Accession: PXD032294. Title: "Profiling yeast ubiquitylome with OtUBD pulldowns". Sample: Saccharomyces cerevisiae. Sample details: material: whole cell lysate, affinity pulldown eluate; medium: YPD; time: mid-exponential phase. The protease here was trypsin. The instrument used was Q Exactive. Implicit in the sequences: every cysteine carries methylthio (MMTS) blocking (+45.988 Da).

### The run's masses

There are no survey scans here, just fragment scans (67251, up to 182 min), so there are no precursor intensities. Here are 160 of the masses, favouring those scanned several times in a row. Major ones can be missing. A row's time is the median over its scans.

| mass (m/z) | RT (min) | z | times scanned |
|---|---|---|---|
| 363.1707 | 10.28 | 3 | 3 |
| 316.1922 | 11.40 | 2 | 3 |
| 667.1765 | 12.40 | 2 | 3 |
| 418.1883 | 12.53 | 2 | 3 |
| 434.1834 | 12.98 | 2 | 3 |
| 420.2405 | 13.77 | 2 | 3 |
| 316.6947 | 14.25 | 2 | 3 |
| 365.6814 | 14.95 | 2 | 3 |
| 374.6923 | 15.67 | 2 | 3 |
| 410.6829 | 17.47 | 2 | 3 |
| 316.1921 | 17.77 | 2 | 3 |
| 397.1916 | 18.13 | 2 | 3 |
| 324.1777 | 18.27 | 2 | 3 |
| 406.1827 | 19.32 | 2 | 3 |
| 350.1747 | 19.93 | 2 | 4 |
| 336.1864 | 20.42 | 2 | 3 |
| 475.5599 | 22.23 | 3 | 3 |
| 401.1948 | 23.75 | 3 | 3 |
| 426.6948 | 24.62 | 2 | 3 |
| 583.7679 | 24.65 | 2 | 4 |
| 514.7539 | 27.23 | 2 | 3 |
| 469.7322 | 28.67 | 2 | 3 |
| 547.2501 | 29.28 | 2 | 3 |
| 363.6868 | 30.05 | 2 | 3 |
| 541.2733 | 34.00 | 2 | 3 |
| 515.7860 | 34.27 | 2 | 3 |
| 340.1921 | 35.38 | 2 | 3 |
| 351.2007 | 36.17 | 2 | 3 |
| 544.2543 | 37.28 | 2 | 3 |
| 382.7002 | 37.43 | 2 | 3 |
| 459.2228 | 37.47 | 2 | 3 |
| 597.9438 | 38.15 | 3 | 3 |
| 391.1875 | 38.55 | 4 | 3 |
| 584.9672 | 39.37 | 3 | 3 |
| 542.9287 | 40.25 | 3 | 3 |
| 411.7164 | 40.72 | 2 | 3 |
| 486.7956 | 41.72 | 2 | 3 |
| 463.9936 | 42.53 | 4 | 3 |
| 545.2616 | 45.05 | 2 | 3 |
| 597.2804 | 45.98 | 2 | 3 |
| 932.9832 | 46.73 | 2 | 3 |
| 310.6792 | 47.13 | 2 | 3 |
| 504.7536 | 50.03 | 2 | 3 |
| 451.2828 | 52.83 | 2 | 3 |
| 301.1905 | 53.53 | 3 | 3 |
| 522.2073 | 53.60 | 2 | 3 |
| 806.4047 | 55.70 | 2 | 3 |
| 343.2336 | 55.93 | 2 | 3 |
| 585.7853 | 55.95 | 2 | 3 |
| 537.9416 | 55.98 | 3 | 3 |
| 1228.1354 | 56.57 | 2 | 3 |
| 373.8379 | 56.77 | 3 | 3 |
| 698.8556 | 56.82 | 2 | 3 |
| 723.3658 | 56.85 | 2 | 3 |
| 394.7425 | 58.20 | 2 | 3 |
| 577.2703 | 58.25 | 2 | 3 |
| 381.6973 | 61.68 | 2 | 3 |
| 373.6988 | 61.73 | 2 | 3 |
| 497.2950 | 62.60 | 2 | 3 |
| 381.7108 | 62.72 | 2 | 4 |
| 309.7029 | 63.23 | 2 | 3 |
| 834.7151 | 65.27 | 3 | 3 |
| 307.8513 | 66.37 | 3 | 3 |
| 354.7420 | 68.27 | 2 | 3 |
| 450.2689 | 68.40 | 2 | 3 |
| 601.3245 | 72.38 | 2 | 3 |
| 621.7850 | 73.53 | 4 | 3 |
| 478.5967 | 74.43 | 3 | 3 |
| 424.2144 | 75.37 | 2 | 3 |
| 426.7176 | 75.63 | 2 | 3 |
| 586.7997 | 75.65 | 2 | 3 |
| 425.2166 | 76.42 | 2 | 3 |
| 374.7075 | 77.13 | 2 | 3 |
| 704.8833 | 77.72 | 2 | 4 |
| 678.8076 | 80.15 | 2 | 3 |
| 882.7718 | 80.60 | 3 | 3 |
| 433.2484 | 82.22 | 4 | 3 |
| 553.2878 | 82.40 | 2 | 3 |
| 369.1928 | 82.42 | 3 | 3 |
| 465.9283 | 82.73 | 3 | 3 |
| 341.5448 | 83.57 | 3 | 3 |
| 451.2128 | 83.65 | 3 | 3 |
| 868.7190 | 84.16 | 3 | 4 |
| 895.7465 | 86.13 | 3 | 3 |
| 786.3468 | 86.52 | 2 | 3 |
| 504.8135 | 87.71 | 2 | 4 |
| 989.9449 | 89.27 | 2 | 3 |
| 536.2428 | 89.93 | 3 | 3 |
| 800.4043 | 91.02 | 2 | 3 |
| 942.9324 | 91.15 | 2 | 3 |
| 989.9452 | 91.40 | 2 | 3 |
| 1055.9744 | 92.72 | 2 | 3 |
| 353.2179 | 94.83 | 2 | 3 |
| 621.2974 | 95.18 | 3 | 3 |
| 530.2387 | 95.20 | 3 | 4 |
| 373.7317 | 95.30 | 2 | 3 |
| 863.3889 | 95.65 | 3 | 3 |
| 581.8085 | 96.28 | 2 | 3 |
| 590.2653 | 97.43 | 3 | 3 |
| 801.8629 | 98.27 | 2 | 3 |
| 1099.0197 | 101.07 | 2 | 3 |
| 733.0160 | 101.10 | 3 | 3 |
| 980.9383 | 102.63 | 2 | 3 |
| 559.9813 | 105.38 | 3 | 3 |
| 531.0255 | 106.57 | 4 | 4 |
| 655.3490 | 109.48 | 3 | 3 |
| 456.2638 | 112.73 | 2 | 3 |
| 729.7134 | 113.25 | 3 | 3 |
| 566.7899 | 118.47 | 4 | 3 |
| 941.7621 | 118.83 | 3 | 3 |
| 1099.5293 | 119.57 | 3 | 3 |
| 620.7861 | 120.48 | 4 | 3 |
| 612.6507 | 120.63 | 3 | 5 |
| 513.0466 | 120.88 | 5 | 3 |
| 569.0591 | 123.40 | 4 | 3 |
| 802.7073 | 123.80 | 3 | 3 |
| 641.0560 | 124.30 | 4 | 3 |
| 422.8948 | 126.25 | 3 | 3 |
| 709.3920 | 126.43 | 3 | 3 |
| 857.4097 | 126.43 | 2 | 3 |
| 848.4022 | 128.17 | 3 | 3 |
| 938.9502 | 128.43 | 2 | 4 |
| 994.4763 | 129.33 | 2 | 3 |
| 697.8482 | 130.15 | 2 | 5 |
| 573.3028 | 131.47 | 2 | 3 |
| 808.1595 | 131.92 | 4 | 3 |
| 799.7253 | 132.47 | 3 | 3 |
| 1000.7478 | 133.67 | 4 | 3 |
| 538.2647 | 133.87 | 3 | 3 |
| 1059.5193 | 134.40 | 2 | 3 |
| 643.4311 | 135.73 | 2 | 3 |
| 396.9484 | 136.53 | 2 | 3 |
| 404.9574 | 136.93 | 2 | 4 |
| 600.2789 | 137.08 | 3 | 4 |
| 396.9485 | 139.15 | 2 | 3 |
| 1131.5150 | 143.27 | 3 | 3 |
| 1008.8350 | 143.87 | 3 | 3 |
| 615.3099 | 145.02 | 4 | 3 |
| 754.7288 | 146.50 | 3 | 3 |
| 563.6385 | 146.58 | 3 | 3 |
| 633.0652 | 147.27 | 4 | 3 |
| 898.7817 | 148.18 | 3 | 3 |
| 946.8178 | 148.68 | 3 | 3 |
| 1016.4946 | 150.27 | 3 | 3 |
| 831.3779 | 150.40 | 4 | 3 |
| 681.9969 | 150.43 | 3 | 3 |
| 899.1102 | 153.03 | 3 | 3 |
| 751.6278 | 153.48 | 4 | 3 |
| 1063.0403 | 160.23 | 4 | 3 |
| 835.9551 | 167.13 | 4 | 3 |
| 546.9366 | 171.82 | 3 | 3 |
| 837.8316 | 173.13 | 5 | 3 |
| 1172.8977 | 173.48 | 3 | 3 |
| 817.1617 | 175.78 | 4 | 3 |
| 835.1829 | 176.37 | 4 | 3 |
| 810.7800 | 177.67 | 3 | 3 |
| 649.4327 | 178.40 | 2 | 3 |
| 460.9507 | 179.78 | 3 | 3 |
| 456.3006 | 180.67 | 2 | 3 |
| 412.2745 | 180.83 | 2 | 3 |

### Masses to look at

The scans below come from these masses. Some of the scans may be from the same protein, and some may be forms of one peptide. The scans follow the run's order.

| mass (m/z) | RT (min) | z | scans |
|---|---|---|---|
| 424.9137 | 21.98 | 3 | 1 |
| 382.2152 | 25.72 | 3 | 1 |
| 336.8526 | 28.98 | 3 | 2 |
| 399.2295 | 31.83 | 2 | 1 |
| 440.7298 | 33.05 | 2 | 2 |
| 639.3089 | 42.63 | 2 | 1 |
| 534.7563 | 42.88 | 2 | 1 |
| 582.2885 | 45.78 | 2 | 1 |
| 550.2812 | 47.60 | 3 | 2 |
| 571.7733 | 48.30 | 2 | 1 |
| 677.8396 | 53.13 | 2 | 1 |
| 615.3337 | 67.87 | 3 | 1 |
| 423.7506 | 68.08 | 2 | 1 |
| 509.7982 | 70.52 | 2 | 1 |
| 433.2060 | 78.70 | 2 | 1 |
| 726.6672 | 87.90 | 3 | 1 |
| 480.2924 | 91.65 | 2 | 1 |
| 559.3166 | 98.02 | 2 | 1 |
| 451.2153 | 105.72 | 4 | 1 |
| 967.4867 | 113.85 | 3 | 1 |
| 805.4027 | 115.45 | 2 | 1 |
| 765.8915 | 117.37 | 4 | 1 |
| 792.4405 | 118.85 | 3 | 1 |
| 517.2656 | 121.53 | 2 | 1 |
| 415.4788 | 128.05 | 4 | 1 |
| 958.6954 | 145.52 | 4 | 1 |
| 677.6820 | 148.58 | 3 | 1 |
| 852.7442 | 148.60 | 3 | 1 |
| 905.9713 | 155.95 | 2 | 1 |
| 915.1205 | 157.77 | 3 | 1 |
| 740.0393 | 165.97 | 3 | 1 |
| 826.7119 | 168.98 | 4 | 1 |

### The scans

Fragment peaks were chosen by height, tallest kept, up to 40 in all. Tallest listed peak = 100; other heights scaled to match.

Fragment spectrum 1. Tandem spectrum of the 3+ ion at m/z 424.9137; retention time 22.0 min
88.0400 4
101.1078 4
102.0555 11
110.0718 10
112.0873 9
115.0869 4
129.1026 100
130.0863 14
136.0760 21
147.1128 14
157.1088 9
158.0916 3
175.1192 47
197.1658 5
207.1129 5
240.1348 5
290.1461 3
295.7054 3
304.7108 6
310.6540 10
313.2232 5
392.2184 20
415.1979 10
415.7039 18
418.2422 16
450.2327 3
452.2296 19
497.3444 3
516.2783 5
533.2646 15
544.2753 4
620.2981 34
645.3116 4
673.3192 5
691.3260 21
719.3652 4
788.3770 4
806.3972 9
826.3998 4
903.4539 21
Best candidate: KIKPSVSDKDR
How sure: very high
Assigned peaks: 88.0400: Imm-D; 101.1078: a1; 112.0873: Imm-R-NH3; 157.1088: y1-H2O; 158.0916: y1-NH3; 175.1192: y1; 290.1461: y2; 310.6540: y5++; 418.2422: y3; 452.2296: y8++; 516.2783: y9++; 533.2646: y4; 620.2981: y5; 719.3652: y6; 806.3972: y7; 903.4539: y8

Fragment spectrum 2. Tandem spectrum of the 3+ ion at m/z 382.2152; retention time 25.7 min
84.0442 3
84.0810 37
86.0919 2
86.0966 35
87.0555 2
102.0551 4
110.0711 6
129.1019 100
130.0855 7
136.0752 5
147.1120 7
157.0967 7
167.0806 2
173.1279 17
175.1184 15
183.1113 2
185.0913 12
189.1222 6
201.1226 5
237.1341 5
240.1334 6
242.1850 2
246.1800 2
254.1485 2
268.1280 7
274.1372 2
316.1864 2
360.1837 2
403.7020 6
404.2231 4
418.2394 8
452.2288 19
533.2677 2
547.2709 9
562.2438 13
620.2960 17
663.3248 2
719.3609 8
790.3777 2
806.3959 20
Compared with scan 1, this peptide measures about 128.10 Da lighter. Shared peaks include that scan's y1, y3, y4, y5, y6, y7 and y8++.
Best candidate: IKPSVSDKDR
How sure: very high
Assigned peaks: 84.0810: Imm-K-NH3; 86.0966: Imm-L/I; 175.1184: y1; 242.1850: b2; 274.1372: int. SVS; 360.1837: y6++; 403.7020: y7++; 418.2394: y3; 452.2288: y8++; 533.2677: y4; 620.2960: y5; 719.3609: y6; 806.3959: y7

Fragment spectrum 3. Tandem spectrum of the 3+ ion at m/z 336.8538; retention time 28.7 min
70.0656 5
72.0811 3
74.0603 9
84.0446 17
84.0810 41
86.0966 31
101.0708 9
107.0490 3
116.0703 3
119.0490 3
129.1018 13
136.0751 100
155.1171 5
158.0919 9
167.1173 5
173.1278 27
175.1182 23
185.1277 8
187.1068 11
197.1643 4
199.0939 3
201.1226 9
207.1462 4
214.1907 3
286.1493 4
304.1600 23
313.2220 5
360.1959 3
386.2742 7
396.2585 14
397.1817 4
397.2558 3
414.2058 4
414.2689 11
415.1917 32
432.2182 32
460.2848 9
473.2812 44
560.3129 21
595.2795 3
Best candidate: KIATYQER
How sure: very high
Assigned peaks: 74.0603: Imm-T; 84.0446: Imm-E-H2O; 84.0810: Imm-K-NH3; 86.0966: Imm-L/I; 101.0708: Imm-Q; 136.0751: Imm-Y; 158.0919: y1-NH3; 175.1182: y1; 185.1277: int. IA; 214.1907: a2; 286.1493: y2-H2O; 304.1600: y2; 313.2220: b3; 386.2742: a4; 396.2585: b4-H2O; 414.2058: y3-H2O; 414.2689: b4; 415.1917: y3-NH3; 432.2182: y3; 595.2795: y4

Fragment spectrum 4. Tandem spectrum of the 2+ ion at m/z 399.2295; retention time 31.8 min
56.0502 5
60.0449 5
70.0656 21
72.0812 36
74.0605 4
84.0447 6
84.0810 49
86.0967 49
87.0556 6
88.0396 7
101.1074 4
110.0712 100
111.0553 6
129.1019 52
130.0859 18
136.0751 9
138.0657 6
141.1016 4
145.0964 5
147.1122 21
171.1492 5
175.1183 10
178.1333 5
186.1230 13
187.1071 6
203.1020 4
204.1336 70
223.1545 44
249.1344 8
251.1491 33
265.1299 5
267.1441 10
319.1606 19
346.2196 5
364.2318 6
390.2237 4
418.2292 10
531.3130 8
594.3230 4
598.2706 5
Best candidate: H[+15.9949]IIVDGK
How sure: moderate
Assigned peaks: 72.0812: Imm-V; 84.0810: Imm-K-NH3; 86.0967: Imm-L/I; 88.0396: Imm-D; 101.1074: Imm-K; 110.0712: Imm-H; 129.1019: y1-H2O; 130.0859: y1-NH3; 147.1122: y1; 186.1230: y2-H2O; 187.1071: y2-NH3; 204.1336: y2; 249.1344: b2-H2O; 267.1441: b2; 319.1606: y3; 390.2237: precursor-H2O++; 418.2292: y4; 531.3130: y5; 594.3230: b5

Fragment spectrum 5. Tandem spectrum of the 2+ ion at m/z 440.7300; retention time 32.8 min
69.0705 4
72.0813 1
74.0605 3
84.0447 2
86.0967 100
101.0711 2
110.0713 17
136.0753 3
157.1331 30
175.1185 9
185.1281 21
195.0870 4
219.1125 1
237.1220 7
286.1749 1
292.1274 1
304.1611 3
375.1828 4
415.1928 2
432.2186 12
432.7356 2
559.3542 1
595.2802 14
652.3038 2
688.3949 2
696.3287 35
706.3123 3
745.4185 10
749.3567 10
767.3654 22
Against scan 3, the neutral mass is about 128.09 Da lighter. Shared peaks include scan 3's y1, y2, y3 and y4. Shifted by that mass: that scan's b3 to 185.1281 (b2 here), b4 to 286.1749 (b3 here).
Best candidate: IATYQER
How sure: very high
Assigned peaks: 74.0605: Imm-T; 84.0447: Imm-E-H2O; 86.0967: Imm-L/I; 101.0711: Imm-Q; 136.0753: Imm-Y; 157.1331: a2; 175.1185: y1; 185.1281: b2; 286.1749: b3; 292.1274: int. YQ; 304.1611: y2; 375.1828: y6-H2O++; 415.1928: y3-NH3; 432.2186: y3; 595.2802: y4; 696.3287: y5; 749.3567: y6-H2O; 767.3654: y6

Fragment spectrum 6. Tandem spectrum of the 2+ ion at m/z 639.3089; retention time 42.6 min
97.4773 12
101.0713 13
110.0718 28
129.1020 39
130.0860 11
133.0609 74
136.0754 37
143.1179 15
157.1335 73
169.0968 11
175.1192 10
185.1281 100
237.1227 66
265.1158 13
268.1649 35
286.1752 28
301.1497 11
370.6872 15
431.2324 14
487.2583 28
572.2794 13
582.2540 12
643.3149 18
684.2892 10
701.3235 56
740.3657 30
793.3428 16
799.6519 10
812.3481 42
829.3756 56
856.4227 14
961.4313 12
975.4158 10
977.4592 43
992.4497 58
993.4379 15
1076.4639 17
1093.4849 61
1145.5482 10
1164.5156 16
Against scan 5, this peptide measures about 397.16 Da heavier. Shared peaks include that scan's b2 and b3. Moved by the same mass: that scan's y1 to 572.2794 (y5 here), y2 to 701.3235 (y6 here), y3 to 829.3756 (y7 here), y4 to 992.4497 (y8 here), y5 to 1093.4849 (y9 here).
Best candidate: IATYQERDPAN
How sure: very high
Assigned peaks: 101.0713: Imm-Q; 133.0609: y1; 136.0754: Imm-Y; 157.1335: a2; 169.0968: int. PA; 185.1281: b2; 237.1227: int. TY-CO; 265.1158: int. TY; 268.1649: b3-H2O; 286.1752: b3; 301.1497: y3; 431.2324: b4-H2O; 572.2794: y5; 684.2892: y6-NH3; 701.3235: y6; 812.3481: y7-NH3; 829.3756: y7; 975.4158: y8-NH3; 977.4592: b8; 992.4497: y8; 1076.4639: y9-NH3; 1093.4849: y9; 1145.5482: b10; 1164.5156: y10

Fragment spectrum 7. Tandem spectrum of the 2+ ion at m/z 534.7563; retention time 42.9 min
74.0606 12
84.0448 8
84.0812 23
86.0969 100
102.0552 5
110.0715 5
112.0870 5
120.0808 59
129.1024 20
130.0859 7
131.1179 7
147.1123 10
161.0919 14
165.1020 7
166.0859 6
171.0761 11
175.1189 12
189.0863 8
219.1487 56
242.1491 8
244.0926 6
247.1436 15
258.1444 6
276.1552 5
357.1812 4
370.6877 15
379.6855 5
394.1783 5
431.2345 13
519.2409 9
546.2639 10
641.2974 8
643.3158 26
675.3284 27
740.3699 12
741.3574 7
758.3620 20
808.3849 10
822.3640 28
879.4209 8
Best candidate: FVM[+15.9949]GVNEEK
How sure: very high
Assigned peaks: 84.0448: Imm-E-H2O; 84.0812: Imm-K-NH3; 102.0552: Imm-E; 120.0808: Imm-F; 129.1024: y1-H2O; 130.0859: y1-NH3; 147.1123: y1; 219.1487: a2; 247.1436: b2; 258.1444: y2-H2O; 276.1552: y2; 394.1783: b3; 519.2409: y4; 675.3284: y6; 758.3620: y7-CH4SO; 822.3640: y7

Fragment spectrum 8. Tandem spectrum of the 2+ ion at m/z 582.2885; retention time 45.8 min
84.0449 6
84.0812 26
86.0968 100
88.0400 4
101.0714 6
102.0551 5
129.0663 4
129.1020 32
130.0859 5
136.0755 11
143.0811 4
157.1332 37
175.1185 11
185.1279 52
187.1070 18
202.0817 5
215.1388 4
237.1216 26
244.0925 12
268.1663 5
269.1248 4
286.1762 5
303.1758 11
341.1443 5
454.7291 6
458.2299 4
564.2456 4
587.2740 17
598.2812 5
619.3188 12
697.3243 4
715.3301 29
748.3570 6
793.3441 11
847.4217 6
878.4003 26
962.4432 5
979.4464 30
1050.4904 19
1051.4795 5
Compared with scan 6, the neutral mass is about 114.04 Da lighter. Recurring here: scan 6's b2 and b3. Moved by the same mass: scan 6's y3 to 187.1070 (y2 here), y5 to 458.2299 (y4 here), y6 to 587.2740 (y5 here), y7 to 715.3301 (y6 here), y8 to 878.4003 (y7 here).
Best candidate: IATYQERDPA
How sure: very high
Assigned peaks: 84.0449: Imm-E-H2O; 86.0968: Imm-L/I; 88.0400: Imm-D; 101.0714: Imm-Q; 102.0551: Imm-E; 136.0755: Imm-Y; 157.1332: a2; 185.1279: b2; 187.1070: y2; 268.1663: b3-H2O; 286.1762: b3; 458.2299: y4; 587.2740: y5; 697.3243: y6-H2O; 715.3301: y6; 878.4003: y7; 979.4464: y8; 1050.4904: y9

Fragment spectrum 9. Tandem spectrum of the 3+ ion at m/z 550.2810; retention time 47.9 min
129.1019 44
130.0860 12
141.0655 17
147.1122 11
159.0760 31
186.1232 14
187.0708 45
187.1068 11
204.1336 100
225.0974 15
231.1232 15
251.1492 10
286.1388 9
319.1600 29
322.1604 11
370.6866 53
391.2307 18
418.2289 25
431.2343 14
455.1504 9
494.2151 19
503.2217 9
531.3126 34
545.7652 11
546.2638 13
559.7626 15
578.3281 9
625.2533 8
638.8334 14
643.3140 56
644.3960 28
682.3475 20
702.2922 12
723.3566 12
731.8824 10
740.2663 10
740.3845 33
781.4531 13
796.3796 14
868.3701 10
Best candidate: GEVSHDDKHIIVDGK
How sure: very high
Assigned peaks: 129.1019: y1-H2O; 130.0860: y1-NH3; 147.1122: y1; 159.0760: a2; 186.1232: y2-H2O; 187.0708: b2; 187.1068: y2-NH3; 204.1336: y2; 225.0974: int. SH; 251.1492: int. HI; 286.1388: b3; 319.1600: y3; 391.2307: y7++; 418.2289: y4; 455.1504: int. SHDD; 494.2151: b9-H2O++; 503.2217: b9++; 531.3126: y5; 559.7626: b10++; 625.2533: b6; 638.8334: y11++; 644.3960: y6; 682.3475: y12++; 723.3566: b13++; 731.8824: y13++; 781.4531: y7; 868.3701: b8

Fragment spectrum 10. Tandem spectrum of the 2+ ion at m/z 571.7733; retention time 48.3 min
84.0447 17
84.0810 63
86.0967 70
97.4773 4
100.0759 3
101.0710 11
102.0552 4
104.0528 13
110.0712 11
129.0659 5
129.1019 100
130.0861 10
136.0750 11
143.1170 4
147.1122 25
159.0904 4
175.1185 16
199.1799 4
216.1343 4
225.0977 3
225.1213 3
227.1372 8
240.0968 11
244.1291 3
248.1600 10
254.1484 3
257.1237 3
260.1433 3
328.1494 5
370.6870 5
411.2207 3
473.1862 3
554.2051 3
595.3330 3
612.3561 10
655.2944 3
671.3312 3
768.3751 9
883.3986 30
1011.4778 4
Best candidate: MKDIDEYTK
How sure: very high
Assigned peaks: 84.0447: Imm-E-H2O; 84.0810: Imm-K-NH3; 86.0967: Imm-L/I; 102.0552: Imm-E; 104.0528: Imm-M; 129.1019: y1-H2O; 130.0861: y1-NH3; 136.0750: Imm-Y; 147.1122: y1; 248.1600: y2; 260.1433: b2; 328.1494: y5++; 411.2207: y3; 473.1862: int. DIDE; 655.2944: y5; 768.3751: y6; 883.3986: y7

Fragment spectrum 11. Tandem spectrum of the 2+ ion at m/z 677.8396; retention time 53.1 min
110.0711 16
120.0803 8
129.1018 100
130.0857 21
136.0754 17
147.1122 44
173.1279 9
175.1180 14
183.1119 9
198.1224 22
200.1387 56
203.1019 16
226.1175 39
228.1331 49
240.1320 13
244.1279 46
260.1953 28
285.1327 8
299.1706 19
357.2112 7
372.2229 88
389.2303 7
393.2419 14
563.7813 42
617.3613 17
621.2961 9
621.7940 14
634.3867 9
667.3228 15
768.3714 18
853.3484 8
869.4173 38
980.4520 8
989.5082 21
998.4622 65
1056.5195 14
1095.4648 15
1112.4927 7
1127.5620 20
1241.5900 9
Best candidate: LDKETTYDEIK
How sure: very high
Assigned peaks: 129.1018: y1-H2O; 130.0857: y1-NH3; 136.0754: Imm-Y; 147.1122: y1; 260.1953: y2; 357.2112: b3; 563.7813: y9++; 621.2961: y10++; 667.3228: y5; 768.3714: y6; 869.4173: y7; 980.4520: y8-H2O; 998.4622: y8; 1095.4648: b9; 1241.5900: y10

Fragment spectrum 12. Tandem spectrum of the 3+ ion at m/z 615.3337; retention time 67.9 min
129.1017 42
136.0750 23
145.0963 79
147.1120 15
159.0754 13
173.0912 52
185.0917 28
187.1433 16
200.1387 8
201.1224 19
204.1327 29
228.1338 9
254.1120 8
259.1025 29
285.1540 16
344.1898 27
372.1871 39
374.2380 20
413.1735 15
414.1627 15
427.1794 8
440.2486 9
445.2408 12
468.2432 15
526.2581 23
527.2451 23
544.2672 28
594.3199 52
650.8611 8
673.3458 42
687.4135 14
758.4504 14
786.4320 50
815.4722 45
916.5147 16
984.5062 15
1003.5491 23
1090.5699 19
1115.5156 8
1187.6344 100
Best candidate: TASGNIIPSSTGAAK[+114.0429]AVGK
How sure: high
Assigned peaks: 129.1017: y1-H2O; 145.0963: a2; 147.1120: y1; 159.0754: int. AS; 173.0912: b2; 185.0917: int. PS; 200.1387: int. NI-CO; 204.1327: y2; 228.1338: int. NI; 259.1025: int. SGN; 285.1540: int. GNI; 372.1871: int. SGNI; 374.2380: y4; 413.1735: b5-H2O; 414.1627: b5-NH3; 526.2581: b6-H2O; 527.2451: b6-NH3; 544.2672: b6; 594.3199: y12++; 650.8611: y13++; 687.4135: y6; 758.4504: y7; 815.4722: y8; 916.5147: y9; 1003.5491: y10; 1090.5699: y11; 1187.6344: y12

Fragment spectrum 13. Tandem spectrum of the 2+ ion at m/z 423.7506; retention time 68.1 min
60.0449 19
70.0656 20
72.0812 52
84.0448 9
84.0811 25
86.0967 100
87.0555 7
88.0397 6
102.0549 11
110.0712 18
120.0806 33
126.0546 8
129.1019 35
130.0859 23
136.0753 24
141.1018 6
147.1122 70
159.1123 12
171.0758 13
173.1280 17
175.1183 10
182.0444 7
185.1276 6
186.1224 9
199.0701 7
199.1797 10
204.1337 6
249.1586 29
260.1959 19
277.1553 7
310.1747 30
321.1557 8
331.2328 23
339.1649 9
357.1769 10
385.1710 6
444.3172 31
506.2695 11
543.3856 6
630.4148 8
Best candidate: ESSVLALK
How sure: very high
Assigned peaks: 60.0449: Imm-S; 72.0812: Imm-V; 84.0448: Imm-E-H2O; 84.0811: Imm-K-NH3; 86.0967: Imm-L/I; 102.0549: a1; 129.1019: y1-H2O; 130.0859: y1-NH3; 147.1122: y1; 185.1276: int. LA; 199.0701: b2-H2O; 260.1959: y2; 331.2328: y3; 385.1710: b4-H2O; 444.3172: y4; 543.3856: y5; 630.4148: y6

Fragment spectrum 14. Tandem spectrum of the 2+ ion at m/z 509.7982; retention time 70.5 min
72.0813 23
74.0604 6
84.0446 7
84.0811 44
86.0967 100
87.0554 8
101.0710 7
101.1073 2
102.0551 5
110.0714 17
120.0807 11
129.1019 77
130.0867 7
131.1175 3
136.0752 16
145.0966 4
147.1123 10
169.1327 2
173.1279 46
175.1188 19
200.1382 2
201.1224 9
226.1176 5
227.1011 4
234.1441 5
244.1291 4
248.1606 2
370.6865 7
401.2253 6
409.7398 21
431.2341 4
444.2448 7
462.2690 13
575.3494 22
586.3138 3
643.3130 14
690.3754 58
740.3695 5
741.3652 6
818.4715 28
Best candidate: SLKDLSSLR
How sure: very high
Assigned peaks: 84.0811: Imm-K-NH3; 86.0967: Imm-L/I; 101.1073: Imm-K; 173.1279: a2; 175.1188: y1; 201.1224: b2; 244.1291: int. KD; 401.2253: y7-NH3++; 409.7398: y7++; 444.2448: b4; 462.2690: y4; 575.3494: y5; 690.3754: y6; 818.4715: y7

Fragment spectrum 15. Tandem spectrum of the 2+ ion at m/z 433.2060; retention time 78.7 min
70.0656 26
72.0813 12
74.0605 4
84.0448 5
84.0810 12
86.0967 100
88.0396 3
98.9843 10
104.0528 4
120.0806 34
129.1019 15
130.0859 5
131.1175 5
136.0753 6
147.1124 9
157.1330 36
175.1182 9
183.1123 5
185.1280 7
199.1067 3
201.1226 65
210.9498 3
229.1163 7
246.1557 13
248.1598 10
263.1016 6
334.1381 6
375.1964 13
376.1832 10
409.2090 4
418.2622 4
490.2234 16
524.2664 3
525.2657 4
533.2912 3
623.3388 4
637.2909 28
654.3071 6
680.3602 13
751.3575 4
Best candidate: DLFDEAR
How sure: very high
Assigned peaks: 84.0448: Imm-E-H2O; 86.0967: Imm-L/I; 88.0396: a1; 120.0806: Imm-F; 175.1182: y1; 201.1226: a2; 229.1163: b2; 246.1557: y2; 263.1016: int. FD; 375.1964: y3; 376.1832: b3; 490.2234: y4; 637.2909: y5

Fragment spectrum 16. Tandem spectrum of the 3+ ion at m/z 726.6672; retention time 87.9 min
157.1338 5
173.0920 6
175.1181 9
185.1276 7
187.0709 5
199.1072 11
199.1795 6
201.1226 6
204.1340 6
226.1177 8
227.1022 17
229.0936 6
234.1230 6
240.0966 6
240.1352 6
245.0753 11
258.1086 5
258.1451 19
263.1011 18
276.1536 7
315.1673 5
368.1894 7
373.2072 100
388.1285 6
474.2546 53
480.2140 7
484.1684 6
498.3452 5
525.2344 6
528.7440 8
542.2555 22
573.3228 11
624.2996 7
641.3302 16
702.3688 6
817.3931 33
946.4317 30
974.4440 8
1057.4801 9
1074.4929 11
Best candidate: IANNEVFDAEQEDEVTPEK as its M+1 isotope
How sure: very high
Assigned peaks: 157.1338: a2; 185.1276: b2; 187.0709: int. DA; 199.1072: int. TP; 201.1226: int. VT; 227.1022: int. PE; 229.0936: int. NN; 240.0966: int. EQ-H2O; 245.0753: int. ED; 258.1086: int. EQ; 258.1451: y2-H2O; 263.1011: int. FD; 276.1536: y2; 373.2072: y3; 474.2546: y4; 525.2344: b5-NH3; 528.7440: y9-H2O++; 542.2555: b5; 573.3228: y5; 624.2996: b6-NH3; 641.3302: b6; 702.3688: y6; 817.3931: y7; 946.4317: y8; 974.4440: b9; 1074.4929: y9

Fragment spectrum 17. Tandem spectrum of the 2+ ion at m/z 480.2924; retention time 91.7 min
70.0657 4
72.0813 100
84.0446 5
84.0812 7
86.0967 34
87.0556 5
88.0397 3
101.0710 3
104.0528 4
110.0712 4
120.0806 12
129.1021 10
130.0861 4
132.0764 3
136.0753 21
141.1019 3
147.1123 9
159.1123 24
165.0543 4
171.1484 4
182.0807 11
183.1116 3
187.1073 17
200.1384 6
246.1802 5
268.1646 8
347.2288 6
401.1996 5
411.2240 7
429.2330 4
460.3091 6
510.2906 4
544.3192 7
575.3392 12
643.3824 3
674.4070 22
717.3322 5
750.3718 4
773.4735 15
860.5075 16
Best candidate: VSVVDLTVK
How sure: very high
Assigned peaks: 72.0813: Imm-V; 84.0812: Imm-K-NH3; 86.0967: Imm-L/I; 88.0397: Imm-D; 129.1021: y1-H2O; 130.0861: y1-NH3; 147.1123: y1; 159.1123: a2; 187.1073: b2; 246.1802: y2; 268.1646: b3-H2O; 347.2288: y3; 401.1996: int. SVVD; 429.2330: int. VDLT; 460.3091: y4; 575.3392: y5; 674.4070: y6; 773.4735: y7; 860.5075: y8

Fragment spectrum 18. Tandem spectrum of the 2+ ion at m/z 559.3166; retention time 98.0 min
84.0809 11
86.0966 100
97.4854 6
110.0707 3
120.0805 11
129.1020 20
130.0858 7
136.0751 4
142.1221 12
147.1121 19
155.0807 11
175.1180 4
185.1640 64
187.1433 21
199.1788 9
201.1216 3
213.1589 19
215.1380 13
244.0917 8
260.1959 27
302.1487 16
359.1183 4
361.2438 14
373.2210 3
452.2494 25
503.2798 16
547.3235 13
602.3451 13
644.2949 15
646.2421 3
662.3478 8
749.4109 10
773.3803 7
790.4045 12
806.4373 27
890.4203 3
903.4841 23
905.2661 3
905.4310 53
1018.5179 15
Best candidate: LTPGFVGADLK
How sure: very high
Assigned peaks: 84.0809: Imm-K-NH3; 86.0966: Imm-L/I; 120.0805: Imm-F; 129.1020: y1-H2O; 130.0858: y1-NH3; 147.1121: y1; 155.0807: int. PG; 187.1433: a2; 215.1380: b2; 244.0917: int. GAD; 260.1959: y2; 302.1487: int. PGF; 452.2494: y9++; 503.2798: y5; 602.3451: y6; 749.4109: y7; 806.4373: y8; 903.4841: y9
Looks chimeric with: VLDQDWTLK, charge 2, m/z 559.30; its peaks: 213.1589: b2; 361.2438: y3; 547.3235: y4; 662.3478: y5; 790.4045: y6; 905.4310: y7; 1018.5179: y8

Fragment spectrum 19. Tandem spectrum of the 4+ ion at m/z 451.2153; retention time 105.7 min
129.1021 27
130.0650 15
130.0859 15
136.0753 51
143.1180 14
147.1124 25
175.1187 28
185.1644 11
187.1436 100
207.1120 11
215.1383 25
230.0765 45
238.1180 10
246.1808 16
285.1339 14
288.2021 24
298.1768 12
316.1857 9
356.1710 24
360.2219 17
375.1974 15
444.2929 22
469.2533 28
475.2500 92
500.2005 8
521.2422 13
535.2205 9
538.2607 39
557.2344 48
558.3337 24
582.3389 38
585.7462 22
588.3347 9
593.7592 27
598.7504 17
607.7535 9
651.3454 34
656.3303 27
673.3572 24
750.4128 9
Best candidate: unassigned

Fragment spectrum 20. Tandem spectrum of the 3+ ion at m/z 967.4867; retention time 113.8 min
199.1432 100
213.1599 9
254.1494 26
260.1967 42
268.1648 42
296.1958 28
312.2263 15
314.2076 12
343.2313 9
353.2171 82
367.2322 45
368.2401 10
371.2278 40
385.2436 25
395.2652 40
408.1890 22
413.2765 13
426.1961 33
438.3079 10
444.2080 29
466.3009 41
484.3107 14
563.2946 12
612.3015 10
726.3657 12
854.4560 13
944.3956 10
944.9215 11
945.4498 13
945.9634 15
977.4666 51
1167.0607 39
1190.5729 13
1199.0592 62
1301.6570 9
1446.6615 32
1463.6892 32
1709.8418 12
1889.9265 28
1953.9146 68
Best candidate: VVITAPSSTAPMFVMGVNEDKYTSDLK
How sure: high
Assigned peaks: 199.1432: b2; 260.1967: y2; 296.1958: int. VIT-H2O; 312.2263: b3; 314.2076: int. VIT; 385.2436: int. VITA; 395.2652: b4-H2O; 413.2765: b4; 444.2080: int. PSSTA; 466.3009: b5-H2O; 484.3107: b5; 563.2946: y5; 726.3657: y6; 854.4560: y7

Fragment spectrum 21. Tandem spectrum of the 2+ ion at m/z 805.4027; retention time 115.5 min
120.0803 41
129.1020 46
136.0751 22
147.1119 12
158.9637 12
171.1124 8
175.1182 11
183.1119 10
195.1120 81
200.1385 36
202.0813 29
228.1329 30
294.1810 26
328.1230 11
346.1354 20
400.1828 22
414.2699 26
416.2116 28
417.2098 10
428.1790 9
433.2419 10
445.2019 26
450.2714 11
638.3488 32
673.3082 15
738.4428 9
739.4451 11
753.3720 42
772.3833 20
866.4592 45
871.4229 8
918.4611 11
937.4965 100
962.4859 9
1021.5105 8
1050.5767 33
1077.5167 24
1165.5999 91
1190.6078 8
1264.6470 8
Best candidate: GSSNVDIAIDSTGVFK
How sure: very high
Assigned peaks: 120.0803: Imm-F; 129.1020: y1-H2O; 147.1119: y1; 202.0813: int. SN; 294.1810: y2; 328.1230: b4-H2O; 346.1354: b4; 417.2098: a5; 428.1790: b5-NH3; 433.2419: y4-NH3; 445.2019: b5; 450.2714: y4; 638.3488: y6; 673.3082: b7; 753.3720: y7; 866.4592: y8; 937.4965: y9; 1050.5767: y10; 1165.5999: y11

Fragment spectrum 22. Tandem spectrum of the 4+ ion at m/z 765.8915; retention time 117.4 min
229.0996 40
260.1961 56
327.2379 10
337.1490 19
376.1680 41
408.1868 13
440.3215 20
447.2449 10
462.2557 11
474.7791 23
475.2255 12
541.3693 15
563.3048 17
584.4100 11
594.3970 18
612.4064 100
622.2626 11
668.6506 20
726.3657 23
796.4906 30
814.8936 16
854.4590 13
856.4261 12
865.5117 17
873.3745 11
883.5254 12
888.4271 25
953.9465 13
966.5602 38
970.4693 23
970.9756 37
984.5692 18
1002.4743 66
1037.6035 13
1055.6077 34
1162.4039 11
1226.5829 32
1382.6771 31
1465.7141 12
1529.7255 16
Relative to scan 20, this peptide measures about 160.10 Da heavier. Recurring here: that scan's y2, y5, y6 and y7.
Best candidate: KVVITAPSSTAPM[+15.9949]FVM[+15.9949]GVNEDKYTSDLK
How sure: high
Assigned peaks: 260.1961: y2; 327.2379: b3; 440.3215: b4; 462.2557: y4; 541.3693: b5; 563.3048: y5; 584.4100: a6; 594.3970: b6-H2O; 612.4064: b6; 726.3657: y6; 796.4906: b8; 854.4590: y7; 865.5117: b9-H2O; 883.5254: b9; 966.5602: b10-H2O; 984.5692: b10; 1037.6035: b11-H2O; 1055.6077: b11

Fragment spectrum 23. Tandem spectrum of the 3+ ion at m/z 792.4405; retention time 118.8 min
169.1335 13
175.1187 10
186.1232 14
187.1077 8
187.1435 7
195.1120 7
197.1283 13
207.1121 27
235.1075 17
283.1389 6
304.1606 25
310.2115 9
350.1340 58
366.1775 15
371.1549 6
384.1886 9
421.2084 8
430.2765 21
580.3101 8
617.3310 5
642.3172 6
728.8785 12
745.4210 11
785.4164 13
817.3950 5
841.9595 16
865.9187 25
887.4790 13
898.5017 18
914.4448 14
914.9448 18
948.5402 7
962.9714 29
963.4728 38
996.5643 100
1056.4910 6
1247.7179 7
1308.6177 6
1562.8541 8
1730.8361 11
Best candidate: TN[-17.0265]GKPVIIIGATNRPDSLDAALR
How sure: very low
Assigned peaks: 175.1187: y1; 283.1389: int. N[-17.0265]GK; 310.2115: int. PVI; 366.1775: b4-H2O; 384.1886: b4; 430.2765: y4; 580.3101: b6; 728.8785: y14++; 745.4210: y7; 785.4164: y15++; 841.9595: y16++; 898.5017: y17++; 996.5643: y19++

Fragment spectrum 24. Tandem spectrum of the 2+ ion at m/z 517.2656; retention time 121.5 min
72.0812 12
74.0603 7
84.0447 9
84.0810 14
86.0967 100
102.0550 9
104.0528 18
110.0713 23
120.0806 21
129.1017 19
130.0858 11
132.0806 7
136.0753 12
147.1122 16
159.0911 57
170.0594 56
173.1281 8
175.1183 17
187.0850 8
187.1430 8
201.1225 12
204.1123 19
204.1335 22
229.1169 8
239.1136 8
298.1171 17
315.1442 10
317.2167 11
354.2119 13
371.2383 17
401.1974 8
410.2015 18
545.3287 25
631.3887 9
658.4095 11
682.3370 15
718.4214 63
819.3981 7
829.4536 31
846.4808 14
Best candidate: EDMIDLLGK
How sure: very high
Assigned peaks: 84.0447: Imm-E-H2O; 84.0810: Imm-K-NH3; 86.0967: Imm-L/I; 102.0550: a1; 104.0528: Imm-M; 129.1017: y1-H2O; 130.0858: y1-NH3; 147.1122: y1; 204.1335: y2; 317.2167: y3; 545.3287: y5; 658.4095: y6

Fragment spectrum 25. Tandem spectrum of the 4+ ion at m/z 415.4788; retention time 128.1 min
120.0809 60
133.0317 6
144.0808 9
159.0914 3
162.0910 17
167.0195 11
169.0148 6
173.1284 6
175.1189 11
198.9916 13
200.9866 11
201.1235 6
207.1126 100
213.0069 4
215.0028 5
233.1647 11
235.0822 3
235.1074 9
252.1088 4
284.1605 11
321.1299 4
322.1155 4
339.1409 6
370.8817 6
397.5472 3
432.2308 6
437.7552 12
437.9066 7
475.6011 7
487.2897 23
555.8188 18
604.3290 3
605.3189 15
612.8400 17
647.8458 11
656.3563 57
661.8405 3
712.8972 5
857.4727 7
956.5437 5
Best candidate: SFLSNHVLRPFWR
How sure: very high
Assigned peaks: 120.0809: Imm-F; 159.0914: Imm-W; 173.1284: int. LS-CO; 175.1189: y1; 201.1235: int. LS; 207.1126: a2; 235.1074: b2; 252.1088: int. NH; 321.1299: int. SNH-H2O; 339.1409: int. SNH; 370.8817: y8+++; 437.7552: y6++; 437.9066: y10+++; 475.6011: y11+++; 487.2897: y7++; 555.8188: y8++; 604.3290: y9-NH3++; 605.3189: y4; 612.8400: y9++; 647.8458: y10-NH3++; 656.3563: y10++; 712.8972: y11++; 857.4727: y6-NH3; 956.5437: y7-NH3

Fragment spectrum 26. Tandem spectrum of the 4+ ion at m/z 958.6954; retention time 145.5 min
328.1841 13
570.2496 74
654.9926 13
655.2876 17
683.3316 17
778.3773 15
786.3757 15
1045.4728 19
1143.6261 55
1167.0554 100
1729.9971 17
Best candidate: DVIESELEEFGSYPGYNNEEEEKPSLEEELAKK as its M+1 isotope
How sure: low
Assigned peaks: 328.1841: b3; 655.2876: b6-H2O; 778.3773: y20+++; 786.3757: b7; 1143.6261: y10; 1167.0554: y20++

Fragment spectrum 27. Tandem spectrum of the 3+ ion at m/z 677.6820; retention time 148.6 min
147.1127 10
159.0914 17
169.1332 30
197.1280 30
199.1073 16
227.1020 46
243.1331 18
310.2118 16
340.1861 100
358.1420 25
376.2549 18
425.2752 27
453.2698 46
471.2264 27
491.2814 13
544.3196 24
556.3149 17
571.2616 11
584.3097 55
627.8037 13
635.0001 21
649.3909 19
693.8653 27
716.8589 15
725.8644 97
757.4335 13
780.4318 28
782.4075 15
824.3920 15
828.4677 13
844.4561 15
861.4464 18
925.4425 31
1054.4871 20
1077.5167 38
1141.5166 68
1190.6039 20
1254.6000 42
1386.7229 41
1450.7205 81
Best candidate: EGFATVPDVTWANVGALQR
How sure: low
Assigned peaks: 159.0914: Imm-W; 544.3196: y5; 757.4335: y7; 828.4677: y8

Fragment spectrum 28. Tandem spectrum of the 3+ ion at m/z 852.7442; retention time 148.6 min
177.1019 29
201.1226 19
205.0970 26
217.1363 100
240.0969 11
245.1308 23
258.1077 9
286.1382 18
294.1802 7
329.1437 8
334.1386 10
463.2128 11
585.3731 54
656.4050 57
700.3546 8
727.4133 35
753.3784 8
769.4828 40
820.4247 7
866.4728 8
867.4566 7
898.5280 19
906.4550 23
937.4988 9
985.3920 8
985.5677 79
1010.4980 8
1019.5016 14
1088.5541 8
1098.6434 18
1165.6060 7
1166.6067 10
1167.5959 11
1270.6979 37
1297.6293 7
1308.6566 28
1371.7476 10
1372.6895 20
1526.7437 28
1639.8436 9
Best candidate: MIEQASEQITQMFLSDKIDSNK
How sure: high
Assigned peaks: 217.1363: a2; 245.1308: b2; 329.1437: int. EQA; 463.2128: y4; 820.4247: y14++; 906.4550: y8; 1019.5016: y18-NH3++; 1166.6067: y10; 1297.6293: y11; 1526.7437: y13; 1639.8436: y14

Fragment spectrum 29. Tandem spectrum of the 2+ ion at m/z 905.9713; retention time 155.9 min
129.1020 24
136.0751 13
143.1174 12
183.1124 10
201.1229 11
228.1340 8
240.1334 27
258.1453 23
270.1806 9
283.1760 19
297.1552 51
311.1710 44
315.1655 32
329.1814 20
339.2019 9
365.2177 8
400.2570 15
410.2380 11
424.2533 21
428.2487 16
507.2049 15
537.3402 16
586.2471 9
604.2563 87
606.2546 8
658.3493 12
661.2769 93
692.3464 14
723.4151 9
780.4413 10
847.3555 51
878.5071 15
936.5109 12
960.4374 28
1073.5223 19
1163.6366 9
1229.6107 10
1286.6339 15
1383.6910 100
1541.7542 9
Best candidate: VGISAPGGVLLWGPPGCGK
How sure: very high
Assigned peaks: 129.1020: a2; 183.1124: int. IS-H2O; 201.1229: int. IS; 240.1334: int. GIS-H2O; 258.1453: int. GIS; 270.1806: b3; 311.1710: int. PGGV; 329.1814: int. GISA; 339.2019: b4-H2O; 400.2570: a5; 410.2380: b5-H2O; 424.2533: int. PGGVL; 428.2487: b5; 507.2049: y5; 537.3402: int. PGGVLL; 604.2563: y6; 661.2769: y7; 692.3464: y14++; 847.3555: y8; 960.4374: y9; 1073.5223: y10; 1229.6107: y12; 1286.6339: y13; 1383.6910: y14; 1541.7542: y16

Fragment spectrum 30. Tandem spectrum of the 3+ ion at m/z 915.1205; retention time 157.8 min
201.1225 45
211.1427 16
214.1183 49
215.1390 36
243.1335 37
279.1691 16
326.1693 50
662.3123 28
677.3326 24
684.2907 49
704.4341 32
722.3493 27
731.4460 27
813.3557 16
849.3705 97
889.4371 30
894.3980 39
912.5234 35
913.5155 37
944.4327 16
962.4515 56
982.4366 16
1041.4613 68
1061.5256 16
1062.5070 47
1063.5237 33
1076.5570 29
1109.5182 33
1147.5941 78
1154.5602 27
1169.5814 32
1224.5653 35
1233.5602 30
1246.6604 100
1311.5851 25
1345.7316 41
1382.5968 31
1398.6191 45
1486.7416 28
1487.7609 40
Best candidate: LKGVLGYTEDAVVSSDFLGDSHSSIF
How sure: high
Assigned peaks: 201.1225: int. SI; 279.1691: y2; 677.3326: y6; 731.4460: b7; 849.3705: y8; 944.4327: y9-H2O; 962.4515: y9; 1076.5570: b10; 1109.5182: y10; 1147.5941: b11; 1224.5653: y11; 1246.6604: b12; 1311.5851: y12; 1345.7316: b13; 1398.6191: y13

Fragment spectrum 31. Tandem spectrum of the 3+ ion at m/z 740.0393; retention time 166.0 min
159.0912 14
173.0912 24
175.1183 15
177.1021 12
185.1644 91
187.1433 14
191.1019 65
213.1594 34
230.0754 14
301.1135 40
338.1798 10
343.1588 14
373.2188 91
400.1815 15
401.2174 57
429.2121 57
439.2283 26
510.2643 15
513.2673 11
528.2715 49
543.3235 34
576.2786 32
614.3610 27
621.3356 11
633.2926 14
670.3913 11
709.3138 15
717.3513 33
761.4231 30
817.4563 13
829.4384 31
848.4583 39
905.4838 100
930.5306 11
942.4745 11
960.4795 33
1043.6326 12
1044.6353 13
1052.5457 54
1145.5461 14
Best candidate: VINDAFGIEEGLMTTVHSLTA
How sure: high
Assigned peaks: 173.0912: y2-H2O; 185.1644: a2; 191.1019: y2; 213.1594: b2; 301.1135: int. NDA; 338.1798: int. TVH; 343.1588: int. IND; 439.2283: int. TTVH; 510.2643: y5-H2O; 513.2673: b5; 528.2715: y5; 717.3513: b7; 829.4384: y8; 960.4795: y9; 1145.5461: b11

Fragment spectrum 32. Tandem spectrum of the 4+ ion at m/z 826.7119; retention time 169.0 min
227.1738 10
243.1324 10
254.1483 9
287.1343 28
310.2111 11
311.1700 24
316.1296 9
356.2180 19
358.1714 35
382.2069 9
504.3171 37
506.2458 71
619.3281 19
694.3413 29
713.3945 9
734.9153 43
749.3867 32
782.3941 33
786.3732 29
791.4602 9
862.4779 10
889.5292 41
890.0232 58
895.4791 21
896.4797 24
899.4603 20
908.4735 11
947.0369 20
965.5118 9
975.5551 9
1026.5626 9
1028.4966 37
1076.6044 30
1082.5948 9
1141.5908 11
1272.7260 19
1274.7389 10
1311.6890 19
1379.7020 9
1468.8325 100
Best candidate: SAQAWELIELLSANPVIPFHEIVNKPLFK
How sure: high
Assigned peaks: 227.1738: int. LI; 243.1324: int. EL; 287.1343: b3; 310.2111: int. PVI; 311.1700: int. NPV; 316.1296: int. WE; 356.2180: int. ELI; 358.1714: b4; 382.2069: int. ANPV; 504.3171: y4; 734.9153: y12++; 786.3732: b7; 791.4602: y13++; 889.5292: y15++; 890.0232: y15++ 13C; 899.4603: b8; 1028.4966: b9; 1141.5908: b10; 1468.8325: y12

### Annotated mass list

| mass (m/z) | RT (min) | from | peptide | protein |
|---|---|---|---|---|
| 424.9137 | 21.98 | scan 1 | KIKPSVSDKDR | RIX7 |
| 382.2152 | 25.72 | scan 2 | IKPSVSDKDR | RIX7 |
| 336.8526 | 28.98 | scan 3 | KIATYQER | TDH3 (or a close relative) |
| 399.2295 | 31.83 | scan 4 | H[+15.9949]IIVDGK (uncertain) | TDH3, if the peptide is right |
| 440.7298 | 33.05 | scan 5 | IATYQER | TDH3 (or a close relative) |
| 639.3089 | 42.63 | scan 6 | IATYQERDPAN | TDH3 (or a close relative) |
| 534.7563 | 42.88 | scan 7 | FVM[+15.9949]GVNEEK | TDH3 (or a close relative) |
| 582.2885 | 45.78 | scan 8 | IATYQERDPA | TDH3 (or a close relative) |
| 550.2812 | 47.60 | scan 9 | GEVSHDDKHIIVDGK | TDH3 |
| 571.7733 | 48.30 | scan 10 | MKDIDEYTK | OTU2 |
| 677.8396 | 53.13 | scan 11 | LDKETTYDEIK | TDH3 (or a close relative) |
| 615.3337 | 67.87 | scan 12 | TASGNIIPSSTGAAK[+114.0429]AVGK | TDH3 (or a close relative) |
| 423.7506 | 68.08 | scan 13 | ESSVLALK | RIX7 |
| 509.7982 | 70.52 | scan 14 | SLKDLSSLR | RPN3 |
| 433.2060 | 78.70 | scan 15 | DLFDEAR | RIX7 |
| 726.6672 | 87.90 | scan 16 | IANNEVFDAEQEDEVTPEK as its M+1 isotope | OTU2 |
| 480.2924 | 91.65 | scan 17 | VSVVDLTVK | TDH3 (or a close relative) |
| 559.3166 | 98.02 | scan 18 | LTPGFVGADLK | RIX7 |
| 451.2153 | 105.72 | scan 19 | unknown | - |
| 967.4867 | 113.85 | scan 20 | VVITAPSSTAPMFVMGVNEDKYTSDLK | a variant or close relative of TDH3 |
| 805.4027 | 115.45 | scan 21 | GSSNVDIAIDSTGVFK | TDH3 |
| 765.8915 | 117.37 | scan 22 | KVVITAPSSTAPM[+15.9949]FVM[+15.9949]GVNEDKYTSDLK | a variant or close relative of TDH3 |
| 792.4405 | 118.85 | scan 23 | TN[-17.0265]GKPVIIIGATNRPDSLDAALR (only a guess) | RIX7, if the peptide is right |
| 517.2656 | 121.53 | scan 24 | EDMIDLLGK | YTA12 |
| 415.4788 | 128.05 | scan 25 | SFLSNHVLRPFWR | CPT1 |
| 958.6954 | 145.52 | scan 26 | DVIESELEEFGSYPGYNNEEEEKPSLEEELAKK as its M+1 isotope (uncertain) | RIX7, if the peptide is right |
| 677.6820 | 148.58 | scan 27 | EGFATVPDVTWANVGALQR (uncertain) | RIX7, if the peptide is right |
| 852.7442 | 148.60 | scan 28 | MIEQASEQITQMFLSDKIDSNK | YME2 |
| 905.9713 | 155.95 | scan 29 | VGISAPGGVLLWGPPGCGK | RIX7 |
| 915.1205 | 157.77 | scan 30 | LKGVLGYTEDAVVSSDFLGDSHSSIF | TDH3 |
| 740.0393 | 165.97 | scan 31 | VINDAFGIEEGLMTTVHSLTA | TDH3 |
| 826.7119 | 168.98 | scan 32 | SAQAWELIELLSANPVIPFHEIVNKPLFK | YME2 |

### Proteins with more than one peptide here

- Scans 1, 2, 13, 15, 18 and 29: 6 peptides of Ribosome biogenesis ATPase RIX7 (RIX7, Q07844). These scans cover residues 289-295, 408-418, 562-580, 750-757 and 803-813 of its 837 residues. Scans 23, 26 and 27 may belong here too.
- Scans 3, 5, 6, 7, 8, 9, 11, 12, 17, 20, 21, 22, 30 and 31: 14 peptides of Glyceraldehyde-3-phosphate dehydrogenase 3 (TDH3, P00359) or of its close relatives. Scan 4 may belong here too.
- Scans 10 and 16: 2 peptides of OTU domain-containing protein 2 (OTU2, P38747). These scans cover residues 70-88 and 232-240 of its 307 residues.
- Scans 28 and 32: 2 peptides of Mitochondrial escape protein 2 (YME2, P32843). These scans cover residues 683-733 of its 850 residues.